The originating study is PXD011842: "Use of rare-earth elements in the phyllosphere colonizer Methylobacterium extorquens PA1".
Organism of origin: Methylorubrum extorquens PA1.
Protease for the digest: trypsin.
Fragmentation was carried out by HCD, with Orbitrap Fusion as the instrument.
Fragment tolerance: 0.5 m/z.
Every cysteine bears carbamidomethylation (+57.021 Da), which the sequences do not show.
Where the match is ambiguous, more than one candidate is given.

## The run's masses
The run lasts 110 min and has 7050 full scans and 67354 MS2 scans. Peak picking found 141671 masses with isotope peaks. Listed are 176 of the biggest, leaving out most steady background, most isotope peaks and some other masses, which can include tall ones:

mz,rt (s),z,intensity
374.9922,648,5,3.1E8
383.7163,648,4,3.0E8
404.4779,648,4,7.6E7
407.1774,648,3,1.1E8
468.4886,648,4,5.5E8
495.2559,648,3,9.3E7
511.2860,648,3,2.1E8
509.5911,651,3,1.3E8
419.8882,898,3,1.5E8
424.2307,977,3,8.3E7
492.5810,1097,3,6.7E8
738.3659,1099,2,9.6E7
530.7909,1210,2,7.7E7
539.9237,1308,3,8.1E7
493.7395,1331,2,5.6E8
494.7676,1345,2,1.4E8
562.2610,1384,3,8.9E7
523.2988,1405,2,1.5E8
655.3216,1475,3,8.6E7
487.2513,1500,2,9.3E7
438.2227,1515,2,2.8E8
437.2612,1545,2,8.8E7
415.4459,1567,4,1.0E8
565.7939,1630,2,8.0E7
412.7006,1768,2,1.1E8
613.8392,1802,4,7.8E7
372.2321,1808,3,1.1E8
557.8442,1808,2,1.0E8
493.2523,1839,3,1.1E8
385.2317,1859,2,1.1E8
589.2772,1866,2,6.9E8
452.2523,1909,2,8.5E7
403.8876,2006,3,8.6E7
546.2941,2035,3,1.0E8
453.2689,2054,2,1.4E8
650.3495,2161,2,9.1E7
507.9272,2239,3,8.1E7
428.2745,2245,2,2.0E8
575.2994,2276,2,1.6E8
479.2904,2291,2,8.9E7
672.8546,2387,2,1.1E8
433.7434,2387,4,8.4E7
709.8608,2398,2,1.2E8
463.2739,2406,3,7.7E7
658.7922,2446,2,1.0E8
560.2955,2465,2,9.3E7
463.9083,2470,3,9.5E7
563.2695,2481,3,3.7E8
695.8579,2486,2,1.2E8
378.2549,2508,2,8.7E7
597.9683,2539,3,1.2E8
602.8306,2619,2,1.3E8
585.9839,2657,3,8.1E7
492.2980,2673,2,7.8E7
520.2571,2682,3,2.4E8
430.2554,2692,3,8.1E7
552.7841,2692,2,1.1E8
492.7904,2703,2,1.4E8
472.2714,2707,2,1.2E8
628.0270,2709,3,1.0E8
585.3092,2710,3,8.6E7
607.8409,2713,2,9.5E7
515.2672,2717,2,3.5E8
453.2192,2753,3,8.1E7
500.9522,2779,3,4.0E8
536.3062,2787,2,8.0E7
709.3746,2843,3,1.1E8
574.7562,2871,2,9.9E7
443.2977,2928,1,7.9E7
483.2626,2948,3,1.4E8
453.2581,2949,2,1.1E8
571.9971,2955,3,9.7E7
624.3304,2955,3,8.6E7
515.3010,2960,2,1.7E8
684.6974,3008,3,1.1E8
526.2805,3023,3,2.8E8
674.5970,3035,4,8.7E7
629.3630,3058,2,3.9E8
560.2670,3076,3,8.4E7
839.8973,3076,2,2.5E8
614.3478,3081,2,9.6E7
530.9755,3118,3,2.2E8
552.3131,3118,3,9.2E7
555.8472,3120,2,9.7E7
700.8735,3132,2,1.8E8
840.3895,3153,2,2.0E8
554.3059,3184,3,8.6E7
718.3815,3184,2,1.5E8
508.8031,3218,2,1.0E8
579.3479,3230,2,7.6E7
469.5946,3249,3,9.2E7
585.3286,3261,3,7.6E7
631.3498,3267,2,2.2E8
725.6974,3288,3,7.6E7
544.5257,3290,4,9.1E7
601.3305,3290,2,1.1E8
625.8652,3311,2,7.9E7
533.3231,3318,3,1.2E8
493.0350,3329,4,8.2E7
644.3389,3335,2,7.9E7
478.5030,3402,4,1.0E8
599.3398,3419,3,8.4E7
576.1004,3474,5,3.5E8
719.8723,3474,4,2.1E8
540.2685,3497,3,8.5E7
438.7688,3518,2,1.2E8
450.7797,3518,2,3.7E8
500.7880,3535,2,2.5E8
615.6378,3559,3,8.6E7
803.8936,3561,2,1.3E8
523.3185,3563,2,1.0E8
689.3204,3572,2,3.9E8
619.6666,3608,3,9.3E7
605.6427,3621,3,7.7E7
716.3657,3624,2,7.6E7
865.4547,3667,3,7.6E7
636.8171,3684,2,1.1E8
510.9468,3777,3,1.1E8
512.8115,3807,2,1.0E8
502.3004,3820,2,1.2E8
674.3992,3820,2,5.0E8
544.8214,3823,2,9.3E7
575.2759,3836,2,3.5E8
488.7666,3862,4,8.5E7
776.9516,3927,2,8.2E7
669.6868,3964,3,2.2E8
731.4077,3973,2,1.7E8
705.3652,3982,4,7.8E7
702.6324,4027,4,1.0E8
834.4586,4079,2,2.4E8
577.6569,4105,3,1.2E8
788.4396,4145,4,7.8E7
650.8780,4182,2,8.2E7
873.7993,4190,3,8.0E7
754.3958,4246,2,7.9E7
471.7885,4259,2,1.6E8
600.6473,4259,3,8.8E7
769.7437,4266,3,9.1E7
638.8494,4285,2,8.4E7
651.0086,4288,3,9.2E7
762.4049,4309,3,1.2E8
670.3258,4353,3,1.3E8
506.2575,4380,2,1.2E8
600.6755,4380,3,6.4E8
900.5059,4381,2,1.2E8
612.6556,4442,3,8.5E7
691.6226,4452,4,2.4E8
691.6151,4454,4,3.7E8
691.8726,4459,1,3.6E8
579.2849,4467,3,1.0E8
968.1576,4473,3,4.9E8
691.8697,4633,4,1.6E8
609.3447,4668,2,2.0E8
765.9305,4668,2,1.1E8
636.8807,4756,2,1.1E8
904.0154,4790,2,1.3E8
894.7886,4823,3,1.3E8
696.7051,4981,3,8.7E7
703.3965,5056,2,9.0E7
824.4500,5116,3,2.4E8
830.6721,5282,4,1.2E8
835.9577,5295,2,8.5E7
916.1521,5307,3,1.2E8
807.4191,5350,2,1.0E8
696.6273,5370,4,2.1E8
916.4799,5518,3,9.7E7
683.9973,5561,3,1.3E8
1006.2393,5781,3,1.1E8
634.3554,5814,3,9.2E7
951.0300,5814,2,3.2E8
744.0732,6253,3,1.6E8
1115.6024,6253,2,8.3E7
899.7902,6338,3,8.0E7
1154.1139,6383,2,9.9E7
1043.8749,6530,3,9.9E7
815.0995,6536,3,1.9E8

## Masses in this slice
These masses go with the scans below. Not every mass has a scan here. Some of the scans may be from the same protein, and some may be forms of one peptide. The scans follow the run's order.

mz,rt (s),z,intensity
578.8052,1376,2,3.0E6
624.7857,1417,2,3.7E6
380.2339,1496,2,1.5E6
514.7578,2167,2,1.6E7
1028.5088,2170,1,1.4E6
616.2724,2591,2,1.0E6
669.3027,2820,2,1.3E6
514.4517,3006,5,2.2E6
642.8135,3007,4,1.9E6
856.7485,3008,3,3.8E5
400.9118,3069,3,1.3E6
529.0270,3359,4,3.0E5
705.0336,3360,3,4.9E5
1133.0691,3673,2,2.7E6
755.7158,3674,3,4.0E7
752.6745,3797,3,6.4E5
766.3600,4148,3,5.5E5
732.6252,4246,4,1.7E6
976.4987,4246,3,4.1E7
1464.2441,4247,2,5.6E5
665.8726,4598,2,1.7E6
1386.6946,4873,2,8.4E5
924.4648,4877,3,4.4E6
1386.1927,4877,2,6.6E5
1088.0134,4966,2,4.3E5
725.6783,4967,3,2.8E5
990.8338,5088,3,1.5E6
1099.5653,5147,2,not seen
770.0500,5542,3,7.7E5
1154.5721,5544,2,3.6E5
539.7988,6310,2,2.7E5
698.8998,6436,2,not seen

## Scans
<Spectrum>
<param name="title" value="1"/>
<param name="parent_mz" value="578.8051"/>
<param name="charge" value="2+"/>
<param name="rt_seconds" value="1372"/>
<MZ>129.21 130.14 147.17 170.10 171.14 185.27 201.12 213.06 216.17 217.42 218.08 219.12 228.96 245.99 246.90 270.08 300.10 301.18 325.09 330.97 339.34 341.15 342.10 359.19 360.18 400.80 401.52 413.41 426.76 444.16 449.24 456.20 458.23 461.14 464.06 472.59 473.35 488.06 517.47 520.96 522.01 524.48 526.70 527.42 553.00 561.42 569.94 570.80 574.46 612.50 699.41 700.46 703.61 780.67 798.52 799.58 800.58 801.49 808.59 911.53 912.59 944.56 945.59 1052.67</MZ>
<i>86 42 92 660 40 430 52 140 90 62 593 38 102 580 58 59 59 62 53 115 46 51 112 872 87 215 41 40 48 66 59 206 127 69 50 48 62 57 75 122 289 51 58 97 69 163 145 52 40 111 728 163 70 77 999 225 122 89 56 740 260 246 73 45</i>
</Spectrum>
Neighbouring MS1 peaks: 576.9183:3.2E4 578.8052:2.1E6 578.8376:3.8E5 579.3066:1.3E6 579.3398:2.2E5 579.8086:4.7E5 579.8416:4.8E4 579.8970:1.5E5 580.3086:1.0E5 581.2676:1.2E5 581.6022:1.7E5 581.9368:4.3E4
Peak assignments: [(129.21, "y1-H2O"), (147.17, "y1"), (218.08, "a2"), (228.96, "b2-NH3"), (245.99, "b2"), (341.15, "b3-H2O"), (342.10, "b3-NH3"), (359.19, "b3"), (360.18, "b3 13C"), (449.24, "y4"), (456.20, "y8++"), (458.23, "b4"), (522.01, "y9++"), (569.94, "p-H2O++"), (612.50, "y5"), (699.41, "y6"), (700.46, "y6 13C"), (798.52, "y7"), (799.58, "y7 13C"), (911.53, "y8"), (912.59, "y8 13C")]
Top candidate: NMLVSYSSKK
Conf.: 0.99
From: Aldehyde dehydrogenase (aldA, A0A1S1P1Q5, Methylorubrum extorquens)

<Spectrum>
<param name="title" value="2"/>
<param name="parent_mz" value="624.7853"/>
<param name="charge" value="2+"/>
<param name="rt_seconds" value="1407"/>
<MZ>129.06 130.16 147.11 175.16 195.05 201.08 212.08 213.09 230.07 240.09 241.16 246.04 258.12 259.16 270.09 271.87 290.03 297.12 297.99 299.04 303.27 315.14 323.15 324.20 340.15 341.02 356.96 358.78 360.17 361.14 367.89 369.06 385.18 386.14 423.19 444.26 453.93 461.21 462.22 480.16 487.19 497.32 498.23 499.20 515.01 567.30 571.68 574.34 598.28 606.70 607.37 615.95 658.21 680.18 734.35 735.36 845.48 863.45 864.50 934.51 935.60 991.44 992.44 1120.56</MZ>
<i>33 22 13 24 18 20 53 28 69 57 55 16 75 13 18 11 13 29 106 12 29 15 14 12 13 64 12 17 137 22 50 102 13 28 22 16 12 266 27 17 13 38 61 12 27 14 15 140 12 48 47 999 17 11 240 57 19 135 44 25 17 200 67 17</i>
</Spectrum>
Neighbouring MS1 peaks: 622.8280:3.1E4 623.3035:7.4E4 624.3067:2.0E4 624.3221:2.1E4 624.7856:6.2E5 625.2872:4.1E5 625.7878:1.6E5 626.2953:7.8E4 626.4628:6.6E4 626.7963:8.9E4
Peak assignments: [(175.16, "y1"), (230.07, "a2"), (240.09, "b2-H2O"), (258.12, "b2"), (297.12, "b3-H2O"), (297.99, "b3-NH3"), (303.27, "y3"), (360.17, "y4"), (361.14, "y4 13C"), (367.89, "y7++"), (369.06, "b4-NH3"), (386.14, "b4"), (423.19, "y8-H2O++"), (461.21, "y5"), (462.22, "y5 13C"), (497.32, "b5-H2O"), (498.23, "b5-NH3"), (499.20, "b5-NH3 13C"), (574.34, "y6"), (615.95, "p-H2O++"), (734.35, "y7"), (735.36, "y7 13C"), (863.45, "y8"), (864.50, "y8 13C"), (934.51, "y9"), (935.60, "y9 13C"), (991.44, "y10"), (992.44, "y10 13C")]
Top candidate: QEGAECLTGGAR
Conf.: 0.99
From: Aldehyde dehydrogenase (aldA, A0A1S1P1Q5, Methylorubrum extorquens)

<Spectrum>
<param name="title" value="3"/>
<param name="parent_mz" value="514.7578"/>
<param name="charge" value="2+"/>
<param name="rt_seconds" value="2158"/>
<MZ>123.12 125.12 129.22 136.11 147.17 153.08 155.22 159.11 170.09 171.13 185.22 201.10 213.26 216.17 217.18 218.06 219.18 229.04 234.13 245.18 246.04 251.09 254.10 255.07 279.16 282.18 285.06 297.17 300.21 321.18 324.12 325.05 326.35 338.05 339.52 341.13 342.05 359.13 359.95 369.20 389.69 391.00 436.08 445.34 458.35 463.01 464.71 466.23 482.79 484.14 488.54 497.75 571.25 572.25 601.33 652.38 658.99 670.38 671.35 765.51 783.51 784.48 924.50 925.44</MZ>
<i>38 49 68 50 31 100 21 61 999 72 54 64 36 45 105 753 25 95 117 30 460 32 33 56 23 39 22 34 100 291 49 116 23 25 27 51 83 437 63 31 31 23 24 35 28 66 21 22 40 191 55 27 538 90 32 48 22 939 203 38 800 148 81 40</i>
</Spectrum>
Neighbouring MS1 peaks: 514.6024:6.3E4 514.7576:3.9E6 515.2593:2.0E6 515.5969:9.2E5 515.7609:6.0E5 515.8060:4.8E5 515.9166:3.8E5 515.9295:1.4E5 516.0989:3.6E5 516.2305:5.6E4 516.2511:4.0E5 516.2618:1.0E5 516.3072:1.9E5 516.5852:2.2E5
Compared with scan 1, this peptide measures about 128.09 Da lighter. Shared peaks include scan 1's b2, b3 and y1. Moved by the same mass: that scan's y4 to 321.18 (y3 here), y5 to 484.14 (y4 here), y6 to 571.25 (y5 here), y7 to 670.38 (y6 here), y8 to 783.51 (y7 here).
Peak assignments: [(136.11, "immonium Y"), (147.17, "y1"), (216.17, "y2-H2O"), (217.18, "y2-NH3"), (218.06, "a2"), (229.04, "b2-NH3"), (234.13, "y2"), (246.04, "b2"), (321.18, "y3"), (341.13, "b3-H2O"), (342.05, "b3-NH3"), (359.13, "b3"), (359.95, "b3 13C"), (466.23, "y4-H2O"), (484.14, "y4"), (571.25, "y5"), (572.25, "y5 13C"), (652.38, "y6-H2O"), (670.38, "y6"), (671.35, "y6 13C"), (783.51, "y7"), (784.48, "y7 13C")]
Top candidate: NMLVSYSSK
Conf.: 0.99
From: Aldehyde dehydrogenase (aldA, A0A1S1P1Q5, Methylorubrum extorquens)

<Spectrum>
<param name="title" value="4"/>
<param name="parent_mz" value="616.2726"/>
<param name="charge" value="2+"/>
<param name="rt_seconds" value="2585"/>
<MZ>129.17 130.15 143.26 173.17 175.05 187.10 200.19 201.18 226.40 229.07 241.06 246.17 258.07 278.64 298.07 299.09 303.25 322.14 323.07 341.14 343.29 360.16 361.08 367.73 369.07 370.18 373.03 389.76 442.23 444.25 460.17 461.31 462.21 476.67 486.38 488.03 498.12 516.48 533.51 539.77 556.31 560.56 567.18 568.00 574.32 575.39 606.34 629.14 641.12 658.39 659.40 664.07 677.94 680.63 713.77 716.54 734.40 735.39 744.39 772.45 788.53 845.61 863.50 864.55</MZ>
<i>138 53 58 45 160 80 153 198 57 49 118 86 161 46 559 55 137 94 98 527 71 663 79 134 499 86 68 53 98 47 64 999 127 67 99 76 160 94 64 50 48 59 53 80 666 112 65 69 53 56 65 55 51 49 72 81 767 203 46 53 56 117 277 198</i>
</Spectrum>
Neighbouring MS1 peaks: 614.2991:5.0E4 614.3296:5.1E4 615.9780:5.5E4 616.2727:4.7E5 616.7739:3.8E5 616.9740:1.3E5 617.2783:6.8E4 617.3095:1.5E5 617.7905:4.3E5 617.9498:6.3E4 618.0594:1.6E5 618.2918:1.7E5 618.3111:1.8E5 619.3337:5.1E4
Compared with scan 2, this peptide measures about 17.03 Da lighter. Shared peaks include scan 2's y1, y3, y4, y5, y6, y7, y7++ and y8. Moved by the same mass: that scan's b2 to 241.06, b4 to 369.07.
Peak assignments: [(175.05, "y1"), (229.07, "y2-NH3"), (241.06, "b2"), (246.17, "y2"), (298.07, "b3"), (303.25, "y3"), (341.14, "a4"), (360.16, "y4"), (361.08, "y4 13C"), (367.73, "y7++"), (369.07, "b4"), (370.18, "b4 13C"), (444.25, "y5-NH3"), (461.31, "y5"), (462.21, "y5 13C"), (498.12, "b5"), (556.31, "y6-H2O"), (574.32, "y6"), (575.39, "y6 13C"), (641.12, "b6-NH3"), (734.40, "y7"), (735.39, "y7 13C"), (863.50, "y8"), (864.55, "y8 13C")]
Top candidate: [Gln->pyro-Glu]-QEGAECLTGGAR
Conf.: 0.99
From: Aldehyde dehydrogenase (aldA, A0A1S1P1Q5, Methylorubrum extorquens)

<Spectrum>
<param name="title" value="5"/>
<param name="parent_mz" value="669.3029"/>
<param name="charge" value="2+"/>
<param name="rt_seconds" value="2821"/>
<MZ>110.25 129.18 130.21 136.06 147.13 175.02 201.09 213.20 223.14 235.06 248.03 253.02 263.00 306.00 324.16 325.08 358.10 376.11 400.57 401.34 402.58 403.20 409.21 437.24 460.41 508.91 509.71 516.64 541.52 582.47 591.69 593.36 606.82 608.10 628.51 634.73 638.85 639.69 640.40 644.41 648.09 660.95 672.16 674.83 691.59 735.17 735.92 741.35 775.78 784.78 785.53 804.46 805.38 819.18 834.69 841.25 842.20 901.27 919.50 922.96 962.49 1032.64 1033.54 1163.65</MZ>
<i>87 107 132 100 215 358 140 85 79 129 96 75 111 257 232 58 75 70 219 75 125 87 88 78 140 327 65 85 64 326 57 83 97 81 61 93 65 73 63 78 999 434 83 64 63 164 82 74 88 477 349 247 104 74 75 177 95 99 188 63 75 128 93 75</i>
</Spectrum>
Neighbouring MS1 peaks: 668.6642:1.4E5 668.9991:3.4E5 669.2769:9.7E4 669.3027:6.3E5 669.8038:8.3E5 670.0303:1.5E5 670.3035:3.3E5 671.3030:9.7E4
Peak assignments: [(110.25, "immonium H"), (129.18, "y1-H2O"), (130.21, "y1-NH3"), (136.06, "immonium Y"), (147.13, "y1 or a1"), (175.02, "b1"), (248.03, "y2"), (306.00, "b2"), (358.10, "y3-H2O"), (376.11, "y3"), (460.41, "y7++"), (582.47, "y9++"), (804.46, "y6"), (805.38, "y6 13C"), (919.50, "y7"), (962.49, "b7"), (1032.64, "y8"), (1033.54, "y8 13C"), (1163.65, "y9")]
Top candidate: [Carbamyl]-MMLDHYQQTK
Conf.: 0.90
From: Aldehyde dehydrogenase (aldA, A0A1S1P1Q5, Methylorubrum extorquens)

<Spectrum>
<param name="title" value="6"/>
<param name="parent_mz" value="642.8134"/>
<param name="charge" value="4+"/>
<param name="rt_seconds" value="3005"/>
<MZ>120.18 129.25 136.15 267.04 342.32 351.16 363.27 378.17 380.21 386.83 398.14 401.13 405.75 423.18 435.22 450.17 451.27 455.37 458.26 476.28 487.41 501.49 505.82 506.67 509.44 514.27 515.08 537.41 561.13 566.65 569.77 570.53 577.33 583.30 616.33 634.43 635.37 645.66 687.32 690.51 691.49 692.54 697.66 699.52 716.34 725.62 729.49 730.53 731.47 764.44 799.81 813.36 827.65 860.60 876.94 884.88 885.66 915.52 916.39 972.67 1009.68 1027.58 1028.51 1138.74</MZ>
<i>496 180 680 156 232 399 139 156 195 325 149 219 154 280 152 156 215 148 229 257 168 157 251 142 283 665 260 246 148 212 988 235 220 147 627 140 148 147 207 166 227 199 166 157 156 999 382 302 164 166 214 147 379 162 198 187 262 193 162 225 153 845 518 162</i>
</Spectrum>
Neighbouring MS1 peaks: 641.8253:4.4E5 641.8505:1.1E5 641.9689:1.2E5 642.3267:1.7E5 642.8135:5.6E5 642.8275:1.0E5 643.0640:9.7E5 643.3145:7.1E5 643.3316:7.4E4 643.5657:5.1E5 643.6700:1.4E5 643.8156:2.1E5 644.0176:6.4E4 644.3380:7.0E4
Peak assignments: [(120.18, "immonium F"), (129.25, "y1-H2O"), (136.15, "immonium Y"), (398.14, "y3"), (401.13, "b8++"), (455.37, "y4"), (458.26, "b9++"), (501.49, "b5"), (514.27, "y9++"), (583.30, "y5"), (616.33, "b6"), (725.62, "y12++"), (729.49, "b7"), (827.65, "y14++"), (915.52, "b9"), (972.67, "b10"), (1009.68, "y9-H2O"), (1027.58, "y9"), (1028.51, "y9 13C"), (1138.74, "y10-NH3")]
Top candidate: GTREGDLADGFYMQPTVFKGHNK
Conf.: 0.99
From: Aldehyde dehydrogenase (aldA, A0A1S1P1Q5, Methylorubrum extorquens)

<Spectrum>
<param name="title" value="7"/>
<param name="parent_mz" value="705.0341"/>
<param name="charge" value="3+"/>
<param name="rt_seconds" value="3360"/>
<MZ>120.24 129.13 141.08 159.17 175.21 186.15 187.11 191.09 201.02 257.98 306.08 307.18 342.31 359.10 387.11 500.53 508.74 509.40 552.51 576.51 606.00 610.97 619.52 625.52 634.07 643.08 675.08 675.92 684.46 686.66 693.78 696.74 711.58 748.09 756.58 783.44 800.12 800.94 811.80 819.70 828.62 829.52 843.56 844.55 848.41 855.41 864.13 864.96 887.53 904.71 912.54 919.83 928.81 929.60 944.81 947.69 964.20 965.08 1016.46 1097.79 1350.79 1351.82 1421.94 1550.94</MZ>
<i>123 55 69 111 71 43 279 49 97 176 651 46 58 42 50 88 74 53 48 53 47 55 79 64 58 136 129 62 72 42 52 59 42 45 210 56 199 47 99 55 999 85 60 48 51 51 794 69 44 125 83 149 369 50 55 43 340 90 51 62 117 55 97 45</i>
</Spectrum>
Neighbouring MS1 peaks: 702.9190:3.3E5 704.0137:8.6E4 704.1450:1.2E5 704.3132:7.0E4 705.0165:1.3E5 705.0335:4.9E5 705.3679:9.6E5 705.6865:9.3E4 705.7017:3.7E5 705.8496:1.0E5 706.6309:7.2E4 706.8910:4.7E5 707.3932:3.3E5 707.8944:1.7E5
Peak assignments: [(159.17, "a2"), (175.21, "y1"), (187.11, "b2"), (257.98, "b3"), (306.08, "y2"), (359.10, "a4"), (387.11, "b4"), (500.53, "y8++"), (625.52, "y10++"), (643.08, "y17+++"), (675.08, "y11++"), (684.46, "b13++"), (756.58, "y12++"), (800.12, "y13++"), (828.62, "y14++"), (843.56, "y7"), (864.13, "y15++"), (904.71, "b17++"), (919.83, "y16-H2O++ or y16-NH3++"), (928.81, "y16++"), (964.20, "y17++")]
Top candidate: GEAEAGSYVLHRPLVIDMR
Conf.: 0.99
From: DNA-binding protein, putative transcriptional regulator (KEC54_09040, A0A2N9AUM7, Methylorubrum extorquens)

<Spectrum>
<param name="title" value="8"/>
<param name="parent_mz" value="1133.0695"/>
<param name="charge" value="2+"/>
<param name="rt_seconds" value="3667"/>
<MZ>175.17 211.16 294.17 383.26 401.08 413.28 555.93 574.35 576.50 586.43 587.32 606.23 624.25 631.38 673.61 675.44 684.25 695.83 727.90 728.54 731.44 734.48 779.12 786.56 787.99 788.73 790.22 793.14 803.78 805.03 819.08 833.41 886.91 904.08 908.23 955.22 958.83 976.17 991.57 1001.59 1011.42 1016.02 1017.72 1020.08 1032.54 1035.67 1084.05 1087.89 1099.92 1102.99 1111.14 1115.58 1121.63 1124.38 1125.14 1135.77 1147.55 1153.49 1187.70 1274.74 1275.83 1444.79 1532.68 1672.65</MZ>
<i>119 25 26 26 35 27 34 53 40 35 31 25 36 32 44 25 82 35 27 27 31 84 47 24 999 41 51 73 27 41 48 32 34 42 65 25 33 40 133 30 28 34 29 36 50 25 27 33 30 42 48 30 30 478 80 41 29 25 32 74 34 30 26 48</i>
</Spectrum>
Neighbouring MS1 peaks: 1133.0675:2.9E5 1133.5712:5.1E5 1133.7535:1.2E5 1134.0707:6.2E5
Compared with scan 2, this peptide measures about 1016.57 Da heavier. The peaks in common include that scan's y1, y6, y7 and y10. Shifted by that mass: scan 2's b2 to 1274.74 (b11 here).
Peak assignments: [(175.17, "y1"), (574.35, "y6"), (576.50, "b5"), (731.44, "y14++"), (734.48, "y7"), (786.56, "b7-H2O"), (787.99, "y15++"), (991.57, "y10"), (1017.72, "b9"), (1020.08, "y19++"), (1124.38, "p-H2O++"), (1274.74, "b11"), (1275.83, "b11 13C"), (1444.79, "y14-NH3")]
Top candidate: ILSYVDIGRQEGAECLTGGAR
Conf.: 0.99
From: Aldehyde dehydrogenase (aldA, A0A1S1P1Q5, Methylorubrum extorquens)

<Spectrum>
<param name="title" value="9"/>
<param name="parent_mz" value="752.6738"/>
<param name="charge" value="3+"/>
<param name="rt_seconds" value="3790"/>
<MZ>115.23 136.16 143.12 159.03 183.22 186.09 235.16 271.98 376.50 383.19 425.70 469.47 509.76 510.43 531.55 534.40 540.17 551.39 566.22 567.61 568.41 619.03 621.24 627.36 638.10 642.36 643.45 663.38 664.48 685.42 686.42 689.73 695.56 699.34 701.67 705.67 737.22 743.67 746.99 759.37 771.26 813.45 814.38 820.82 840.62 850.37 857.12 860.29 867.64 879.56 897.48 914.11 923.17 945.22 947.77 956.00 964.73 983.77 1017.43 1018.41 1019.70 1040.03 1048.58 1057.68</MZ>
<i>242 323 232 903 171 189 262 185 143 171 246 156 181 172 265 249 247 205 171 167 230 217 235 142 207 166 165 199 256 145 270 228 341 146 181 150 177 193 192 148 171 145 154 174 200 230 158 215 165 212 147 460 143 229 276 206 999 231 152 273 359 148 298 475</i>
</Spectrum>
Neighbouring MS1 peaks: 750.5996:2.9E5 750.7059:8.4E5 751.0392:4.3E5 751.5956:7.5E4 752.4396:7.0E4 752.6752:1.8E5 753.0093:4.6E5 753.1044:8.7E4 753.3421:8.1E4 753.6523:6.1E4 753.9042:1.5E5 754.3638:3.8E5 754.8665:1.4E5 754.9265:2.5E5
Peak assignments: [(136.16, "immonium Y"), (143.12, "b1"), (159.03, "immonium W"), (509.76, "y10++"), (642.36, "y6"), (695.56, "y13++"), (850.37, "y8"), (857.12, "y15++"), (914.11, "y16++"), (964.73, "y17++"), (1018.41, "y10"), (1057.68, "y18++")]
Top candidate: [Carbamyl]-VWTNCYHAYPAHAAFGGYK
Conf.: 0.85
From: Aldehyde dehydrogenase (aldA, A0A1S1P1Q5, Methylorubrum extorquens)

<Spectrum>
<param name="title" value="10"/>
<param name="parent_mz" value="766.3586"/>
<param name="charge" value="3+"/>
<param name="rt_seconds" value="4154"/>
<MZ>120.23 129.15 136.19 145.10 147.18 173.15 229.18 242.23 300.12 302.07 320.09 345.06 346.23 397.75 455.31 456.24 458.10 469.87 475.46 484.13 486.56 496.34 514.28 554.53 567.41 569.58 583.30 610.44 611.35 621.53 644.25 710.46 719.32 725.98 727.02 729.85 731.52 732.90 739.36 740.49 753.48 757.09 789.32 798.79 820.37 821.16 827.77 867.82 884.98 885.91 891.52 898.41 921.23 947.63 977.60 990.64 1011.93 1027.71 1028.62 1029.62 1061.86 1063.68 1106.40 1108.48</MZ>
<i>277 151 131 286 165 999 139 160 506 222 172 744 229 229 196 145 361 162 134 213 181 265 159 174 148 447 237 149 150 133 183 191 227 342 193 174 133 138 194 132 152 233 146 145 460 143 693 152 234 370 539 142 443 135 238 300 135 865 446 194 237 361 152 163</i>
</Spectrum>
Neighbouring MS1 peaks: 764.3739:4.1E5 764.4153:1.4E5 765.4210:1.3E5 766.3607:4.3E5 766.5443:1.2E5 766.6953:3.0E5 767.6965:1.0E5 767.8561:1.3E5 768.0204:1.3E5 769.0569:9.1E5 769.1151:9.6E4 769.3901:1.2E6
Compared with scan 6, the neutral mass is about 271.17 Da lighter. Shared peaks include that scan's y4, y5, y9, y9++ and y14++. Moved by the same mass: scan 6's b6 to 345.06 (b3 here), b7 to 458.10 (b4 here), b9 to 644.25 (b6 here).
Peak assignments: [(120.23, "immonium F"), (129.15, "y1-H2O"), (136.19, "immonium Y"), (145.10, "a1"), (147.18, "y1"), (173.15, "b1"), (345.06, "b3"), (455.31, "y4"), (458.10, "b4"), (484.13, "y12+++"), (514.28, "y9++"), (583.30, "y5"), (644.25, "b6"), (798.79, "y13++"), (827.77, "y14++"), (884.98, "y15++"), (1027.71, "y9"), (1028.62, "y9 13C")]
Top candidate: [Carbamyl]-EGDLADGFYMQPTVFKGHNK
Conf.: 0.90
From: Aldehyde dehydrogenase (aldA, A0A1S1P1Q5, Methylorubrum extorquens)

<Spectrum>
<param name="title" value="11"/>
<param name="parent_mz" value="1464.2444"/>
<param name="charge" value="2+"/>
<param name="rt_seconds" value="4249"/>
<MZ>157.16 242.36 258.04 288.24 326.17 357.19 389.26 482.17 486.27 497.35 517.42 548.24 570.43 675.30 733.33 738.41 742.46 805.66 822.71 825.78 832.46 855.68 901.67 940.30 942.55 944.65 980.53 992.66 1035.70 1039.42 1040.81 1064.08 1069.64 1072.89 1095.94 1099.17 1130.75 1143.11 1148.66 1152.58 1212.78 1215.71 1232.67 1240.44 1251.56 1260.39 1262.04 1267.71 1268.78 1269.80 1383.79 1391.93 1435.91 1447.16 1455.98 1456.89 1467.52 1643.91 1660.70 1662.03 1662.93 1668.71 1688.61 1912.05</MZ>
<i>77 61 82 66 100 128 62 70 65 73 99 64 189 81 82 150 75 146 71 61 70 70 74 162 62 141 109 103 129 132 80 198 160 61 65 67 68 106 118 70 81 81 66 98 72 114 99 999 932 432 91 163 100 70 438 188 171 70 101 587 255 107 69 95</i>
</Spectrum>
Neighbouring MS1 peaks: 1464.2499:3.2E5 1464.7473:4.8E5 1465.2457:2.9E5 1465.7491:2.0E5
Peak assignments: [(258.04, "y2-H2O"), (357.19, "a3"), (389.26, "y3"), (517.42, "y4"), (733.33, "y6"), (855.68, "b8"), (942.55, "b9"), (1039.42, "b10"), (1152.58, "b11"), (1260.39, "y12"), (1267.71, "b12"), (1268.78, "b12 13C"), (1435.91, "b14"), (1643.91, "y16-NH3"), (1660.70, "y16")]
Top candidate: RVEAITQGSPLDPATMIGAQASSEQLEK
Conf.: 0.90
From: Aldehyde dehydrogenase (aldA, A0A1S1P1Q5, Methylorubrum extorquens)

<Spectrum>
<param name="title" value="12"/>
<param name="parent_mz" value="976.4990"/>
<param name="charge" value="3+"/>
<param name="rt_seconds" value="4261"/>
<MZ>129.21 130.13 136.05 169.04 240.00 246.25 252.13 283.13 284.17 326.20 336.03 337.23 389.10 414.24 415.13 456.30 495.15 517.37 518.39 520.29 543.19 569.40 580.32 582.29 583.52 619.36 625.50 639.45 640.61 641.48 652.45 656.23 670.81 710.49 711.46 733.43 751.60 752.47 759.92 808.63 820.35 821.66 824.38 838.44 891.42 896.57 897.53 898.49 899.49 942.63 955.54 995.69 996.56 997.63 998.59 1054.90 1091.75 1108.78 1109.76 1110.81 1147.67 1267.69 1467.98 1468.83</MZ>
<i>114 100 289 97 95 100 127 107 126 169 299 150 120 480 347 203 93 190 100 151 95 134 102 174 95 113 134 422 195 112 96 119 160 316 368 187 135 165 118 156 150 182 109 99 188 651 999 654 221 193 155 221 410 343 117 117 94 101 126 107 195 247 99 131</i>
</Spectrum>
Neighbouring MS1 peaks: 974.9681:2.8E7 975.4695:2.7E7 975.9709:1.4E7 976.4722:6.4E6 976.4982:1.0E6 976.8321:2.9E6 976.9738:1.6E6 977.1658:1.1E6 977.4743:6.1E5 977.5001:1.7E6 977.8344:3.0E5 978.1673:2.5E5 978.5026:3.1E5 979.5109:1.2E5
The same neutral mass as scan 11, in a different charge state and at about the same time. Shared peaks include that scan's b9, b12, y4 and y6.
Peak assignments: [(336.03, "b6++"), (456.30, "b4"), (517.37, "y4"), (520.29, "b10++"), (569.40, "b5"), (652.45, "b6-H2O"), (733.43, "y6"), (759.92, "b15-H2O++"), (820.35, "y7"), (838.44, "b8-NH3"), (891.42, "y8"), (942.63, "b9"), (1054.90, "b21++"), (1147.67, "y11"), (1267.69, "b12")]
Top candidate: RVEAITQGSPLDPATMIGAQASSEQLEK
Conf.: 0.90
From: Aldehyde dehydrogenase (aldA, A0A1S1P1Q5, Methylorubrum extorquens)

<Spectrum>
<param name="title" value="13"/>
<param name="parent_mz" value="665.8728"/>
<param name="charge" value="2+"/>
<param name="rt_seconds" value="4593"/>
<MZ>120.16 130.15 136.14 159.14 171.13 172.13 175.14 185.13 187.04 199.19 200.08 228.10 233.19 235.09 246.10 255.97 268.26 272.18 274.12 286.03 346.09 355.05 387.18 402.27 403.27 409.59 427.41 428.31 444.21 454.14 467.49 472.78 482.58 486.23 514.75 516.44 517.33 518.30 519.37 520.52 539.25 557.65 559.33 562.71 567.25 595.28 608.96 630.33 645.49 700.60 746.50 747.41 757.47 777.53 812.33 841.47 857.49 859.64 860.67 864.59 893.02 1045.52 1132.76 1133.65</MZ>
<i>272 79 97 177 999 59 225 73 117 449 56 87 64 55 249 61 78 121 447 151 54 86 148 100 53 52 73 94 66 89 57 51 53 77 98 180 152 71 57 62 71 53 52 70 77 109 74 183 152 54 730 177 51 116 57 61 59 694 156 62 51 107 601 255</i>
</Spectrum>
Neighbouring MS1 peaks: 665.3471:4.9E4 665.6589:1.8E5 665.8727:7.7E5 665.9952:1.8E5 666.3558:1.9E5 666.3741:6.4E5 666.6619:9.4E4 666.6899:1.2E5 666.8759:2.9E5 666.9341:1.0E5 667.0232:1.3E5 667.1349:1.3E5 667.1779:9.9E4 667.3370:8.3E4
Peak assignments: [(159.14, "immonium W"), (171.13, "a2"), (175.14, "y1"), (199.19, "b2"), (268.26, "b3-H2O"), (274.12, "y2"), (286.03, "b3"), (387.18, "y3"), (444.21, "a4"), (454.14, "b4-H2O"), (516.44, "y4"), (645.49, "y5"), (746.50, "y6"), (747.41, "y6 13C"), (841.47, "y7-H2O"), (859.64, "y7"), (860.67, "y7 13C"), (1045.52, "y8"), (1132.76, "y9"), (1133.65, "y9 13C")]
Top candidate: VVSWITEELVR
Conf.: 0.99
From: Putative glycosyl transferase (TK0001_4369, A0A1P8QW98, Methylorubrum extorquens)

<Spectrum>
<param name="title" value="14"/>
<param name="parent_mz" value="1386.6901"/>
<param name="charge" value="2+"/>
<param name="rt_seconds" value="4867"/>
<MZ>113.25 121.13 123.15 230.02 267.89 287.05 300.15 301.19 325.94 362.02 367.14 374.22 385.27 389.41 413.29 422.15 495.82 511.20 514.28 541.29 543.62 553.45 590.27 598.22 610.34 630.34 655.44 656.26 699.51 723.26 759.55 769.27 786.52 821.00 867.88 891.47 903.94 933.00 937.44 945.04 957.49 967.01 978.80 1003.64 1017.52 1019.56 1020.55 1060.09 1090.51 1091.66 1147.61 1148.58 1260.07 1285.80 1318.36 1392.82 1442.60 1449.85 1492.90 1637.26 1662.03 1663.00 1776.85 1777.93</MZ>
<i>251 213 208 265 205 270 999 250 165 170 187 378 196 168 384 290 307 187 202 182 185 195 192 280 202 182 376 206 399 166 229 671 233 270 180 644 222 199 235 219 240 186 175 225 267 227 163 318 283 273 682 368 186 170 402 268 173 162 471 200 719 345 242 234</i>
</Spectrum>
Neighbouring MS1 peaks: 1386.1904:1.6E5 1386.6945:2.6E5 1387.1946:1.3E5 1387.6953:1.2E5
Peak assignments: [(300.15, "b3"), (385.27, "a4"), (389.41, "y3"), (413.29, "b4"), (514.28, "b5"), (699.51, "b7"), (786.52, "b8"), (891.47, "y8"), (978.80, "b10-H2O"), (1003.64, "y9-NH3"), (1392.82, "y13"), (1662.03, "y16"), (1663.00, "y16 13C"), (1776.85, "y17"), (1777.93, "y17 13C")]
Top candidate: VEAITQGSPLDPATMIGAQ[Deamidated]ASSEQLEK
Conf.: 0.60
Other possibilities: VEAITQGSPLDPATMIGAQASSEQ[Deamidated]LEK (confidence 0.20); VEAITQGSPLDPATMIGAQASSEQLEK picked at isotope +1 (confidence 0.05)
From: Aldehyde dehydrogenase (aldA, A0A1S1P1Q5, Methylorubrum extorquens)

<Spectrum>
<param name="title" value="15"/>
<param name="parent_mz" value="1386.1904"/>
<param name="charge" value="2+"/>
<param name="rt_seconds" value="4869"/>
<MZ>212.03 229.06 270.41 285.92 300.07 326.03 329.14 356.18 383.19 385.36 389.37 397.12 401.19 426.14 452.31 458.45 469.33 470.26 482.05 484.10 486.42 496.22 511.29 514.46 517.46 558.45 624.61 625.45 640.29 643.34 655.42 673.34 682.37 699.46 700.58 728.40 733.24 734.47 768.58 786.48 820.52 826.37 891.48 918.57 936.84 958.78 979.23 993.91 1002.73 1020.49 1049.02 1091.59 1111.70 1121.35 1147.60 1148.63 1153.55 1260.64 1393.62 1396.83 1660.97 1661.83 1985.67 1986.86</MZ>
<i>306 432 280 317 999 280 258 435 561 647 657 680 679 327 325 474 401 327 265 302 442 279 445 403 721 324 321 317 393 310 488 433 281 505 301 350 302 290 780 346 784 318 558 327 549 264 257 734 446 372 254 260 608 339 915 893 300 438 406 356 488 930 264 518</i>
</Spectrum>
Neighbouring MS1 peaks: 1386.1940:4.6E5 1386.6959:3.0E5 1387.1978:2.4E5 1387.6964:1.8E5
Relative to scan 11, this peptide measures about 156.11 Da lighter. Recurring here: scan 11's y3, y4, y6, y12 and y16. Moved by the same mass: scan 11's b8 to 699.46 (b7 here), b9 to 786.48 (b8 here), b12 to 1111.70 (b11 here).
Peak assignments: [(229.06, "b2"), (300.07, "b3"), (389.37, "y3"), (496.22, "b5-H2O"), (514.46, "b5"), (517.46, "y4"), (682.37, "b7-NH3"), (699.46, "b7"), (700.58, "b7 13C"), (733.24, "y6"), (768.58, "b8-H2O"), (786.48, "b8"), (820.52, "y7"), (891.48, "y8"), (993.91, "y19++"), (1111.70, "b11"), (1147.60, "y11"), (1260.64, "y12"), (1660.97, "y16")]
Top candidate: VEAITQGSPLDPATMIGAQASSEQLEK
Conf.: 0.98
From: Aldehyde dehydrogenase (aldA, A0A1S1P1Q5, Methylorubrum extorquens)

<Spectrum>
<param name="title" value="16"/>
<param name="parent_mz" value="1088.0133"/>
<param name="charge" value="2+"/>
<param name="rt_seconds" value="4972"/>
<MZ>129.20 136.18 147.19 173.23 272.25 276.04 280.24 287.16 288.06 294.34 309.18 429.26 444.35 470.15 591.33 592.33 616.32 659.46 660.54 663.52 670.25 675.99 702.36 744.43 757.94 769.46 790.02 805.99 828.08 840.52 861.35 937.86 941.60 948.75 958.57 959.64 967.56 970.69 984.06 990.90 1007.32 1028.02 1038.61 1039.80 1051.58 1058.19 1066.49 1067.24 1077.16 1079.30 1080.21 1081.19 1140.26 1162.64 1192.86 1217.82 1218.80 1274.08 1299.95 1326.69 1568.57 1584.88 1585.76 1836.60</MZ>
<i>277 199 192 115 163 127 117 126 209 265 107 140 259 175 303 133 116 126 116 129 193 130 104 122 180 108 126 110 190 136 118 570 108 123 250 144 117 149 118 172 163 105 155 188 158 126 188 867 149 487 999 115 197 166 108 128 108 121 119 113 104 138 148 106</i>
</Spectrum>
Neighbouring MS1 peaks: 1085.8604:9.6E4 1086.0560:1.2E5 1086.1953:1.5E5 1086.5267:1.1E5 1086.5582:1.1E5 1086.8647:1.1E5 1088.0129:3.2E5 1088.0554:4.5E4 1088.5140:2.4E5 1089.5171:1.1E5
Peak assignments: -
Top candidate: none found

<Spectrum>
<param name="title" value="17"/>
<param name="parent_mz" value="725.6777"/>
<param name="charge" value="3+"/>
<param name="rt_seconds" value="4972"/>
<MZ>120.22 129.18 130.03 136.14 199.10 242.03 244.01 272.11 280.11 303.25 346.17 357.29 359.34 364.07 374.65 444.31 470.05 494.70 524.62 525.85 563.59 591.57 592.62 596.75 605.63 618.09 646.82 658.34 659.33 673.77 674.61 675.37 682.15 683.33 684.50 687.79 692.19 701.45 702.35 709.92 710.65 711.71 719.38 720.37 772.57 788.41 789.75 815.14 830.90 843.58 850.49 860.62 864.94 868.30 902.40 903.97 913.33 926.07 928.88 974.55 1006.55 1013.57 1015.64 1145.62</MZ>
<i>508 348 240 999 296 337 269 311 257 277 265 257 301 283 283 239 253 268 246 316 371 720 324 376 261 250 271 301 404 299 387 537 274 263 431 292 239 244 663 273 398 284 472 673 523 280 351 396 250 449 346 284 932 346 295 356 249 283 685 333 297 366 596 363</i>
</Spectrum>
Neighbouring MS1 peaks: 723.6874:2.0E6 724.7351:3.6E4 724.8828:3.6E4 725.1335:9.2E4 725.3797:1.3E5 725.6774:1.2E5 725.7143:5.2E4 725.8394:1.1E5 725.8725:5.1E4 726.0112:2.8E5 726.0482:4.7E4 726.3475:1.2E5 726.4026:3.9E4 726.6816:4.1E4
Peak assignments: [(120.22, "immonium F"), (129.18, "y1-H2O"), (136.14, "immonium Y"), (591.57, "y5"), (592.62, "y5 13C"), (659.33, "b6"), (701.45, "y6-H2O"), (702.35, "y12++"), (719.38, "y6"), (772.57, "b7"), (843.58, "b8"), (850.49, "y7"), (1013.57, "y8")]
Top candidate: [Carbamyl]-GTREGDLADGFYMQPTVFK
Conf.: 0.75
From: Aldehyde dehydrogenase (aldA, A0A1S1P1Q5, Methylorubrum extorquens), if the peptide is right

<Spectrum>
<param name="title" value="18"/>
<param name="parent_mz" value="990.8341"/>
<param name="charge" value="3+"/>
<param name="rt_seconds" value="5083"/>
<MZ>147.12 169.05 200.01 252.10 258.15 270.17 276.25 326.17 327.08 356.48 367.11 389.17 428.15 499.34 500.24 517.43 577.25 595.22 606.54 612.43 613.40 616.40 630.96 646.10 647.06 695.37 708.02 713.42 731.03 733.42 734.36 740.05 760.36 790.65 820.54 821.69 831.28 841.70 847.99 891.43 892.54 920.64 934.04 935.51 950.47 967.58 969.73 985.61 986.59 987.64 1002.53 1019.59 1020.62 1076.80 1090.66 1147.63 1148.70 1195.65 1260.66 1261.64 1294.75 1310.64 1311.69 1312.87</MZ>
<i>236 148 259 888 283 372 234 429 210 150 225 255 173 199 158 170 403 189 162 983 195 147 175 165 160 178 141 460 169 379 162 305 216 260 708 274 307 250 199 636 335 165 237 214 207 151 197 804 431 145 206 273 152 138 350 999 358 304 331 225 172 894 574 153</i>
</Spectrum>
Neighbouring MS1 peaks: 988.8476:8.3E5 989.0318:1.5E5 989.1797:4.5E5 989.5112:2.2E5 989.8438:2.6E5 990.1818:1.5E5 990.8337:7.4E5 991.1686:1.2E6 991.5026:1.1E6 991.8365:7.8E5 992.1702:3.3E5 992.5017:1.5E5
Against scan 12, this peptide measures about 43.01 Da heavier. Shared peaks include scan 12's y4, y6, y7, y8 and y11. Shifted by that mass: scan 12's b4 to 499.34, b5 to 612.43, b9 to 985.61, b12 to 1310.64.
Peak assignments: [(147.12, "y1"), (258.15, "y2-H2O"), (276.25, "y2"), (389.17, "y3"), (428.15, "b3"), (499.34, "b4"), (517.43, "y4"), (612.43, "b5"), (613.40, "b5 13C"), (630.96, "y12++"), (695.37, "b6-H2O or b13-H2O++"), (713.42, "b6"), (731.03, "b14-H2O++"), (733.42, "y6"), (734.36, "y6 13C"), (740.05, "b14++"), (790.65, "b15++"), (820.54, "y7"), (821.69, "y7 13C"), (831.28, "y16++"), (891.43, "y8"), (892.54, "y8 13C"), (967.58, "b9-H2O or b19-H2O++"), (985.61, "b9"), (986.59, "b9 13C"), (1002.53, "y9-NH3"), (1019.59, "y9"), (1020.62, "y9 13C"), (1090.66, "y10"), (1147.63, "y11"), (1148.70, "y11 13C"), (1195.65, "b11"), (1260.66, "y12"), (1261.64, "y12 13C"), (1310.64, "b12"), (1311.69, "b12 13C")]
Top candidate: [Carbamyl]-RVEAITQGSPLDPATMIGAQASSEQLEK
Conf.: 0.80
From: Aldehyde dehydrogenase (aldA, A0A1S1P1Q5, Methylorubrum extorquens), if the peptide is right

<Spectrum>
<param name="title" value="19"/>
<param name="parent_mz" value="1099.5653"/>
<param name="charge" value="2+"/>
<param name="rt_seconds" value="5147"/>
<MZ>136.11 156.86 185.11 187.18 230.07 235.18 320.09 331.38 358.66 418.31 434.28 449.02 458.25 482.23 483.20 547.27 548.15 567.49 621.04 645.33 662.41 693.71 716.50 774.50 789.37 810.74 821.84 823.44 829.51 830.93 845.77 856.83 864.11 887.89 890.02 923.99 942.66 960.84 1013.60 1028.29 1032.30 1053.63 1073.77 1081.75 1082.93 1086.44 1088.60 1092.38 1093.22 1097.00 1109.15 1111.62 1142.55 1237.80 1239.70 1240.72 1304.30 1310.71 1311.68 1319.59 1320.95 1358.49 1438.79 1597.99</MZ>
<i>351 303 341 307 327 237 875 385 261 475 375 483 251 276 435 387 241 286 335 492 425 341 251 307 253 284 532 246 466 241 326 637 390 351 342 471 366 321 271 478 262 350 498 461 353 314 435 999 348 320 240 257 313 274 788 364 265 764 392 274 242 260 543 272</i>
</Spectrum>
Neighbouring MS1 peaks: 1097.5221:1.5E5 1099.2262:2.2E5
Peak assignments: -
Top candidate: unidentified

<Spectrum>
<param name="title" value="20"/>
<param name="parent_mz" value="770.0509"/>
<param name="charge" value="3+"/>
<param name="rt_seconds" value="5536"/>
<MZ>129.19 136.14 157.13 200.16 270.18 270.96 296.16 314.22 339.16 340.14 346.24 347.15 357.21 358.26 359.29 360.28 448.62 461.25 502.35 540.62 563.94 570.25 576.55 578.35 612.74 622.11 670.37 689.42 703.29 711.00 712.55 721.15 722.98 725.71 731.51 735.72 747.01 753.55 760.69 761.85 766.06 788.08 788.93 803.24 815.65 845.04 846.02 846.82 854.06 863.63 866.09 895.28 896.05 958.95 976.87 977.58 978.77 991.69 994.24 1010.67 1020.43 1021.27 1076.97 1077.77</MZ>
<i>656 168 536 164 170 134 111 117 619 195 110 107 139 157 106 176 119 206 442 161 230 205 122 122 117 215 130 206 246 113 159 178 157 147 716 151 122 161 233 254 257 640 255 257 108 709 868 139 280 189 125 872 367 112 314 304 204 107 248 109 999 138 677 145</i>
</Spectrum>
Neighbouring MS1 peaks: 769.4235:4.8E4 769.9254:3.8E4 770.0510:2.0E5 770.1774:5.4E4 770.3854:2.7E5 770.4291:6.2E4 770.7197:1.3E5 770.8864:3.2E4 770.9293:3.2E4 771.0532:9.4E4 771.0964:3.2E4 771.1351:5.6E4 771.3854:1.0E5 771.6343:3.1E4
Peak assignments: [(129.19, "a1"), (136.14, "immonium Y"), (157.13, "b1"), (270.18, "b2"), (339.16, "b3-H2O"), (357.21, "b3"), (360.28, "y4"), (461.25, "y5"), (502.35, "b4-H2O"), (703.29, "y13++"), (731.51, "y14++"), (788.08, "y15++ or b14++"), (895.28, "y17++"), (976.87, "y18++"), (1020.43, "y19++"), (1076.97, "y20++")]
Top candidate: [Carbamyl]-ILSYVDIGRQEGAECLTGGAR
Conf.: 0.90
From: Aldehyde dehydrogenase (aldA, A0A1S1P1Q5, Methylorubrum extorquens)

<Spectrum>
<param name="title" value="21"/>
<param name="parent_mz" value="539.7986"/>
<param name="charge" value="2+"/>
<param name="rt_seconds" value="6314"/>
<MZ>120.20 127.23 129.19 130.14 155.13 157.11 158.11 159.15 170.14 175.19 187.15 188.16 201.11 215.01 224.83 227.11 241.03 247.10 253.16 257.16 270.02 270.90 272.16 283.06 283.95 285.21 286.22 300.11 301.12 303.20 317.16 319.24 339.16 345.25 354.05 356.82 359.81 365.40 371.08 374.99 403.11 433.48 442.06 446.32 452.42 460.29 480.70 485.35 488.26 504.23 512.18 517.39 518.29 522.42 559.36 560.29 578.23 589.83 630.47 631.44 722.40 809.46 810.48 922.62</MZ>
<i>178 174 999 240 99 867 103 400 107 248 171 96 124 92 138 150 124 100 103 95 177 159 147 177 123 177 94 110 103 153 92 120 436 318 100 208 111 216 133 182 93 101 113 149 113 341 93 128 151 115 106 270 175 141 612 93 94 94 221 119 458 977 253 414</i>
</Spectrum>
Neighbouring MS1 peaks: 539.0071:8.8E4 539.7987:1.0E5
Peak assignments: [(129.19, "a1"), (157.11, "b1"), (175.19, "y1"), (339.16, "b3-H2O"), (345.25, "y3"), (460.29, "y4"), (559.36, "y5"), (560.29, "y5 13C"), (722.40, "y6"), (809.46, "y7"), (810.48, "y7 13C"), (922.62, "y8")]
Top candidate: [Carbamyl]-ILSYVDIGR
Conf.: 0.90
From: Aldehyde dehydrogenase (aldA, A0A1S1P1Q5, Methylorubrum extorquens)

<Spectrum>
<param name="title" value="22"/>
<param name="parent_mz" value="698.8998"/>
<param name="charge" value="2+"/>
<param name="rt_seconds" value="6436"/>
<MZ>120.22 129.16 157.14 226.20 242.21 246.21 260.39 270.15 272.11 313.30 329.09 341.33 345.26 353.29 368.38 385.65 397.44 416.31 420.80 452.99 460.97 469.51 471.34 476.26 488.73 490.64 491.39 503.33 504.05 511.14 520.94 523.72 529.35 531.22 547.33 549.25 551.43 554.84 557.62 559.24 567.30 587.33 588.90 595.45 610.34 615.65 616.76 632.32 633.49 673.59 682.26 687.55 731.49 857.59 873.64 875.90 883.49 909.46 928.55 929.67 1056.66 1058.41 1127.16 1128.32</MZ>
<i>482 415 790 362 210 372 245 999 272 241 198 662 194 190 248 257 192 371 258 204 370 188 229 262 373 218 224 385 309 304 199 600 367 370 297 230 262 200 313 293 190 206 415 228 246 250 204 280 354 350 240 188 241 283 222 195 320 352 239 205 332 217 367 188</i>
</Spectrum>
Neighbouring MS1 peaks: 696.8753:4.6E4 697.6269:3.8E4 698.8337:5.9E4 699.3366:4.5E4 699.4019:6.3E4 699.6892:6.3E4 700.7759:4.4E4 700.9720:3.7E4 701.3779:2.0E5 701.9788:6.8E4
Peak assignments: [(129.16, "a1"), (157.14, "b1"), (242.21, "a2"), (246.21, "y2"), (270.15, "b2"), (529.35, "y5"), (857.59, "y8"), (928.55, "y9")]
Top candidate: [Carbamyl]-LIQAAQEAVAIAR
Conf.: 0.75
Other possibilities: [Carbamyl]-LIAQAQEAVAIAR (confidence 0.10)
These differ by one swap of neighbours.
From: DNA-binding protein, putative transcriptional regulator (KEC54_09040, A0A2N9AUM7, Methylorubrum extorquens), if the peptide is right

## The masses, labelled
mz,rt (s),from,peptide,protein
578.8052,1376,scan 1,NMLVSYSSKK,aldA
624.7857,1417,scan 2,QEGAECLTGGAR,aldA
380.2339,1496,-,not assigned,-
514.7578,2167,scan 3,NMLVSYSSK,aldA
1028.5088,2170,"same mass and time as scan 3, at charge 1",NMLVSYSSK,aldA
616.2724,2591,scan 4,[Gln->pyro-Glu]-QEGAECLTGGAR,aldA
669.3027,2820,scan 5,[Carbamyl]-MMLDHYQQTK,aldA
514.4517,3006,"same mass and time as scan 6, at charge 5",GTREGDLADGFYMQPTVFKGHNK,aldA
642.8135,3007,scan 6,GTREGDLADGFYMQPTVFKGHNK,aldA
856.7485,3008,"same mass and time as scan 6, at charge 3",GTREGDLADGFYMQPTVFKGHNK,aldA
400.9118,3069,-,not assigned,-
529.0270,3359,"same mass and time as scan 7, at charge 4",GEAEAGSYVLHRPLVIDMR,"DNA-binding protein, putative transcriptional regulator (A0A2N9AUM7)"
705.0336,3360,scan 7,GEAEAGSYVLHRPLVIDMR,"DNA-binding protein, putative transcriptional regulator (A0A2N9AUM7)"
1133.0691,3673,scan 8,ILSYVDIGRQEGAECLTGGAR,aldA
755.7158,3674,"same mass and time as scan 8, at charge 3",ILSYVDIGRQEGAECLTGGAR,aldA
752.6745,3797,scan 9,[Carbamyl]-VWTNCYHAYPAHAAFGGYK,aldA
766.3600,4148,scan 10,[Carbamyl]-EGDLADGFYMQPTVFKGHNK,aldA
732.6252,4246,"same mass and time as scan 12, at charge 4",RVEAITQGSPLDPATMIGAQASSEQLEK,aldA
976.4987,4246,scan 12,RVEAITQGSPLDPATMIGAQASSEQLEK,aldA
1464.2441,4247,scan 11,RVEAITQGSPLDPATMIGAQASSEQLEK,aldA
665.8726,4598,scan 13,VVSWITEELVR,Putative glycosyl transferase (A0A1P8QW98)
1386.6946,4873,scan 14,VEAITQGSPLDPATMIGAQ[Deamidated]ASSEQLEK (modification uncertain),aldA
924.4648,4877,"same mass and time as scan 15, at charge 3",VEAITQGSPLDPATMIGAQASSEQLEK,aldA
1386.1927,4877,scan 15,VEAITQGSPLDPATMIGAQASSEQLEK,aldA
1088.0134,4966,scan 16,not assigned,-
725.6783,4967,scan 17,[Carbamyl]-GTREGDLADGFYMQPTVFK (uncertain),"aldA, if the peptide is right"
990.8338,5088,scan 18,[Carbamyl]-RVEAITQGSPLDPATMIGAQASSEQLEK (uncertain),"aldA, if the peptide is right"
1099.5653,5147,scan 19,not assigned,-
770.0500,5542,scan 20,[Carbamyl]-ILSYVDIGRQEGAECLTGGAR,aldA
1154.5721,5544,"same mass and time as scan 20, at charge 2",[Carbamyl]-ILSYVDIGRQEGAECLTGGAR,aldA
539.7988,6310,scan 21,[Carbamyl]-ILSYVDIGR,aldA
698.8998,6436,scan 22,[Carbamyl]-LIQAAQEAVAIAR (uncertain),"DNA-binding protein, putative transcriptional regulator (A0A2N9AUM7), if the peptide is right"

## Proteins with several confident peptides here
- Scans 1, 2, 3, 4, 5, 6, 8, 9, 10, 11, 12, 14, 15, 20 and 21: 11 peptides of Aldehyde dehydrogenase (aldA, A0A1S1P1Q5, Methylorubrum extorquens). These scans cover residues 325-396, 455-473 and 484-503 of its 507 residues. Scans 17 and 18 may belong here too.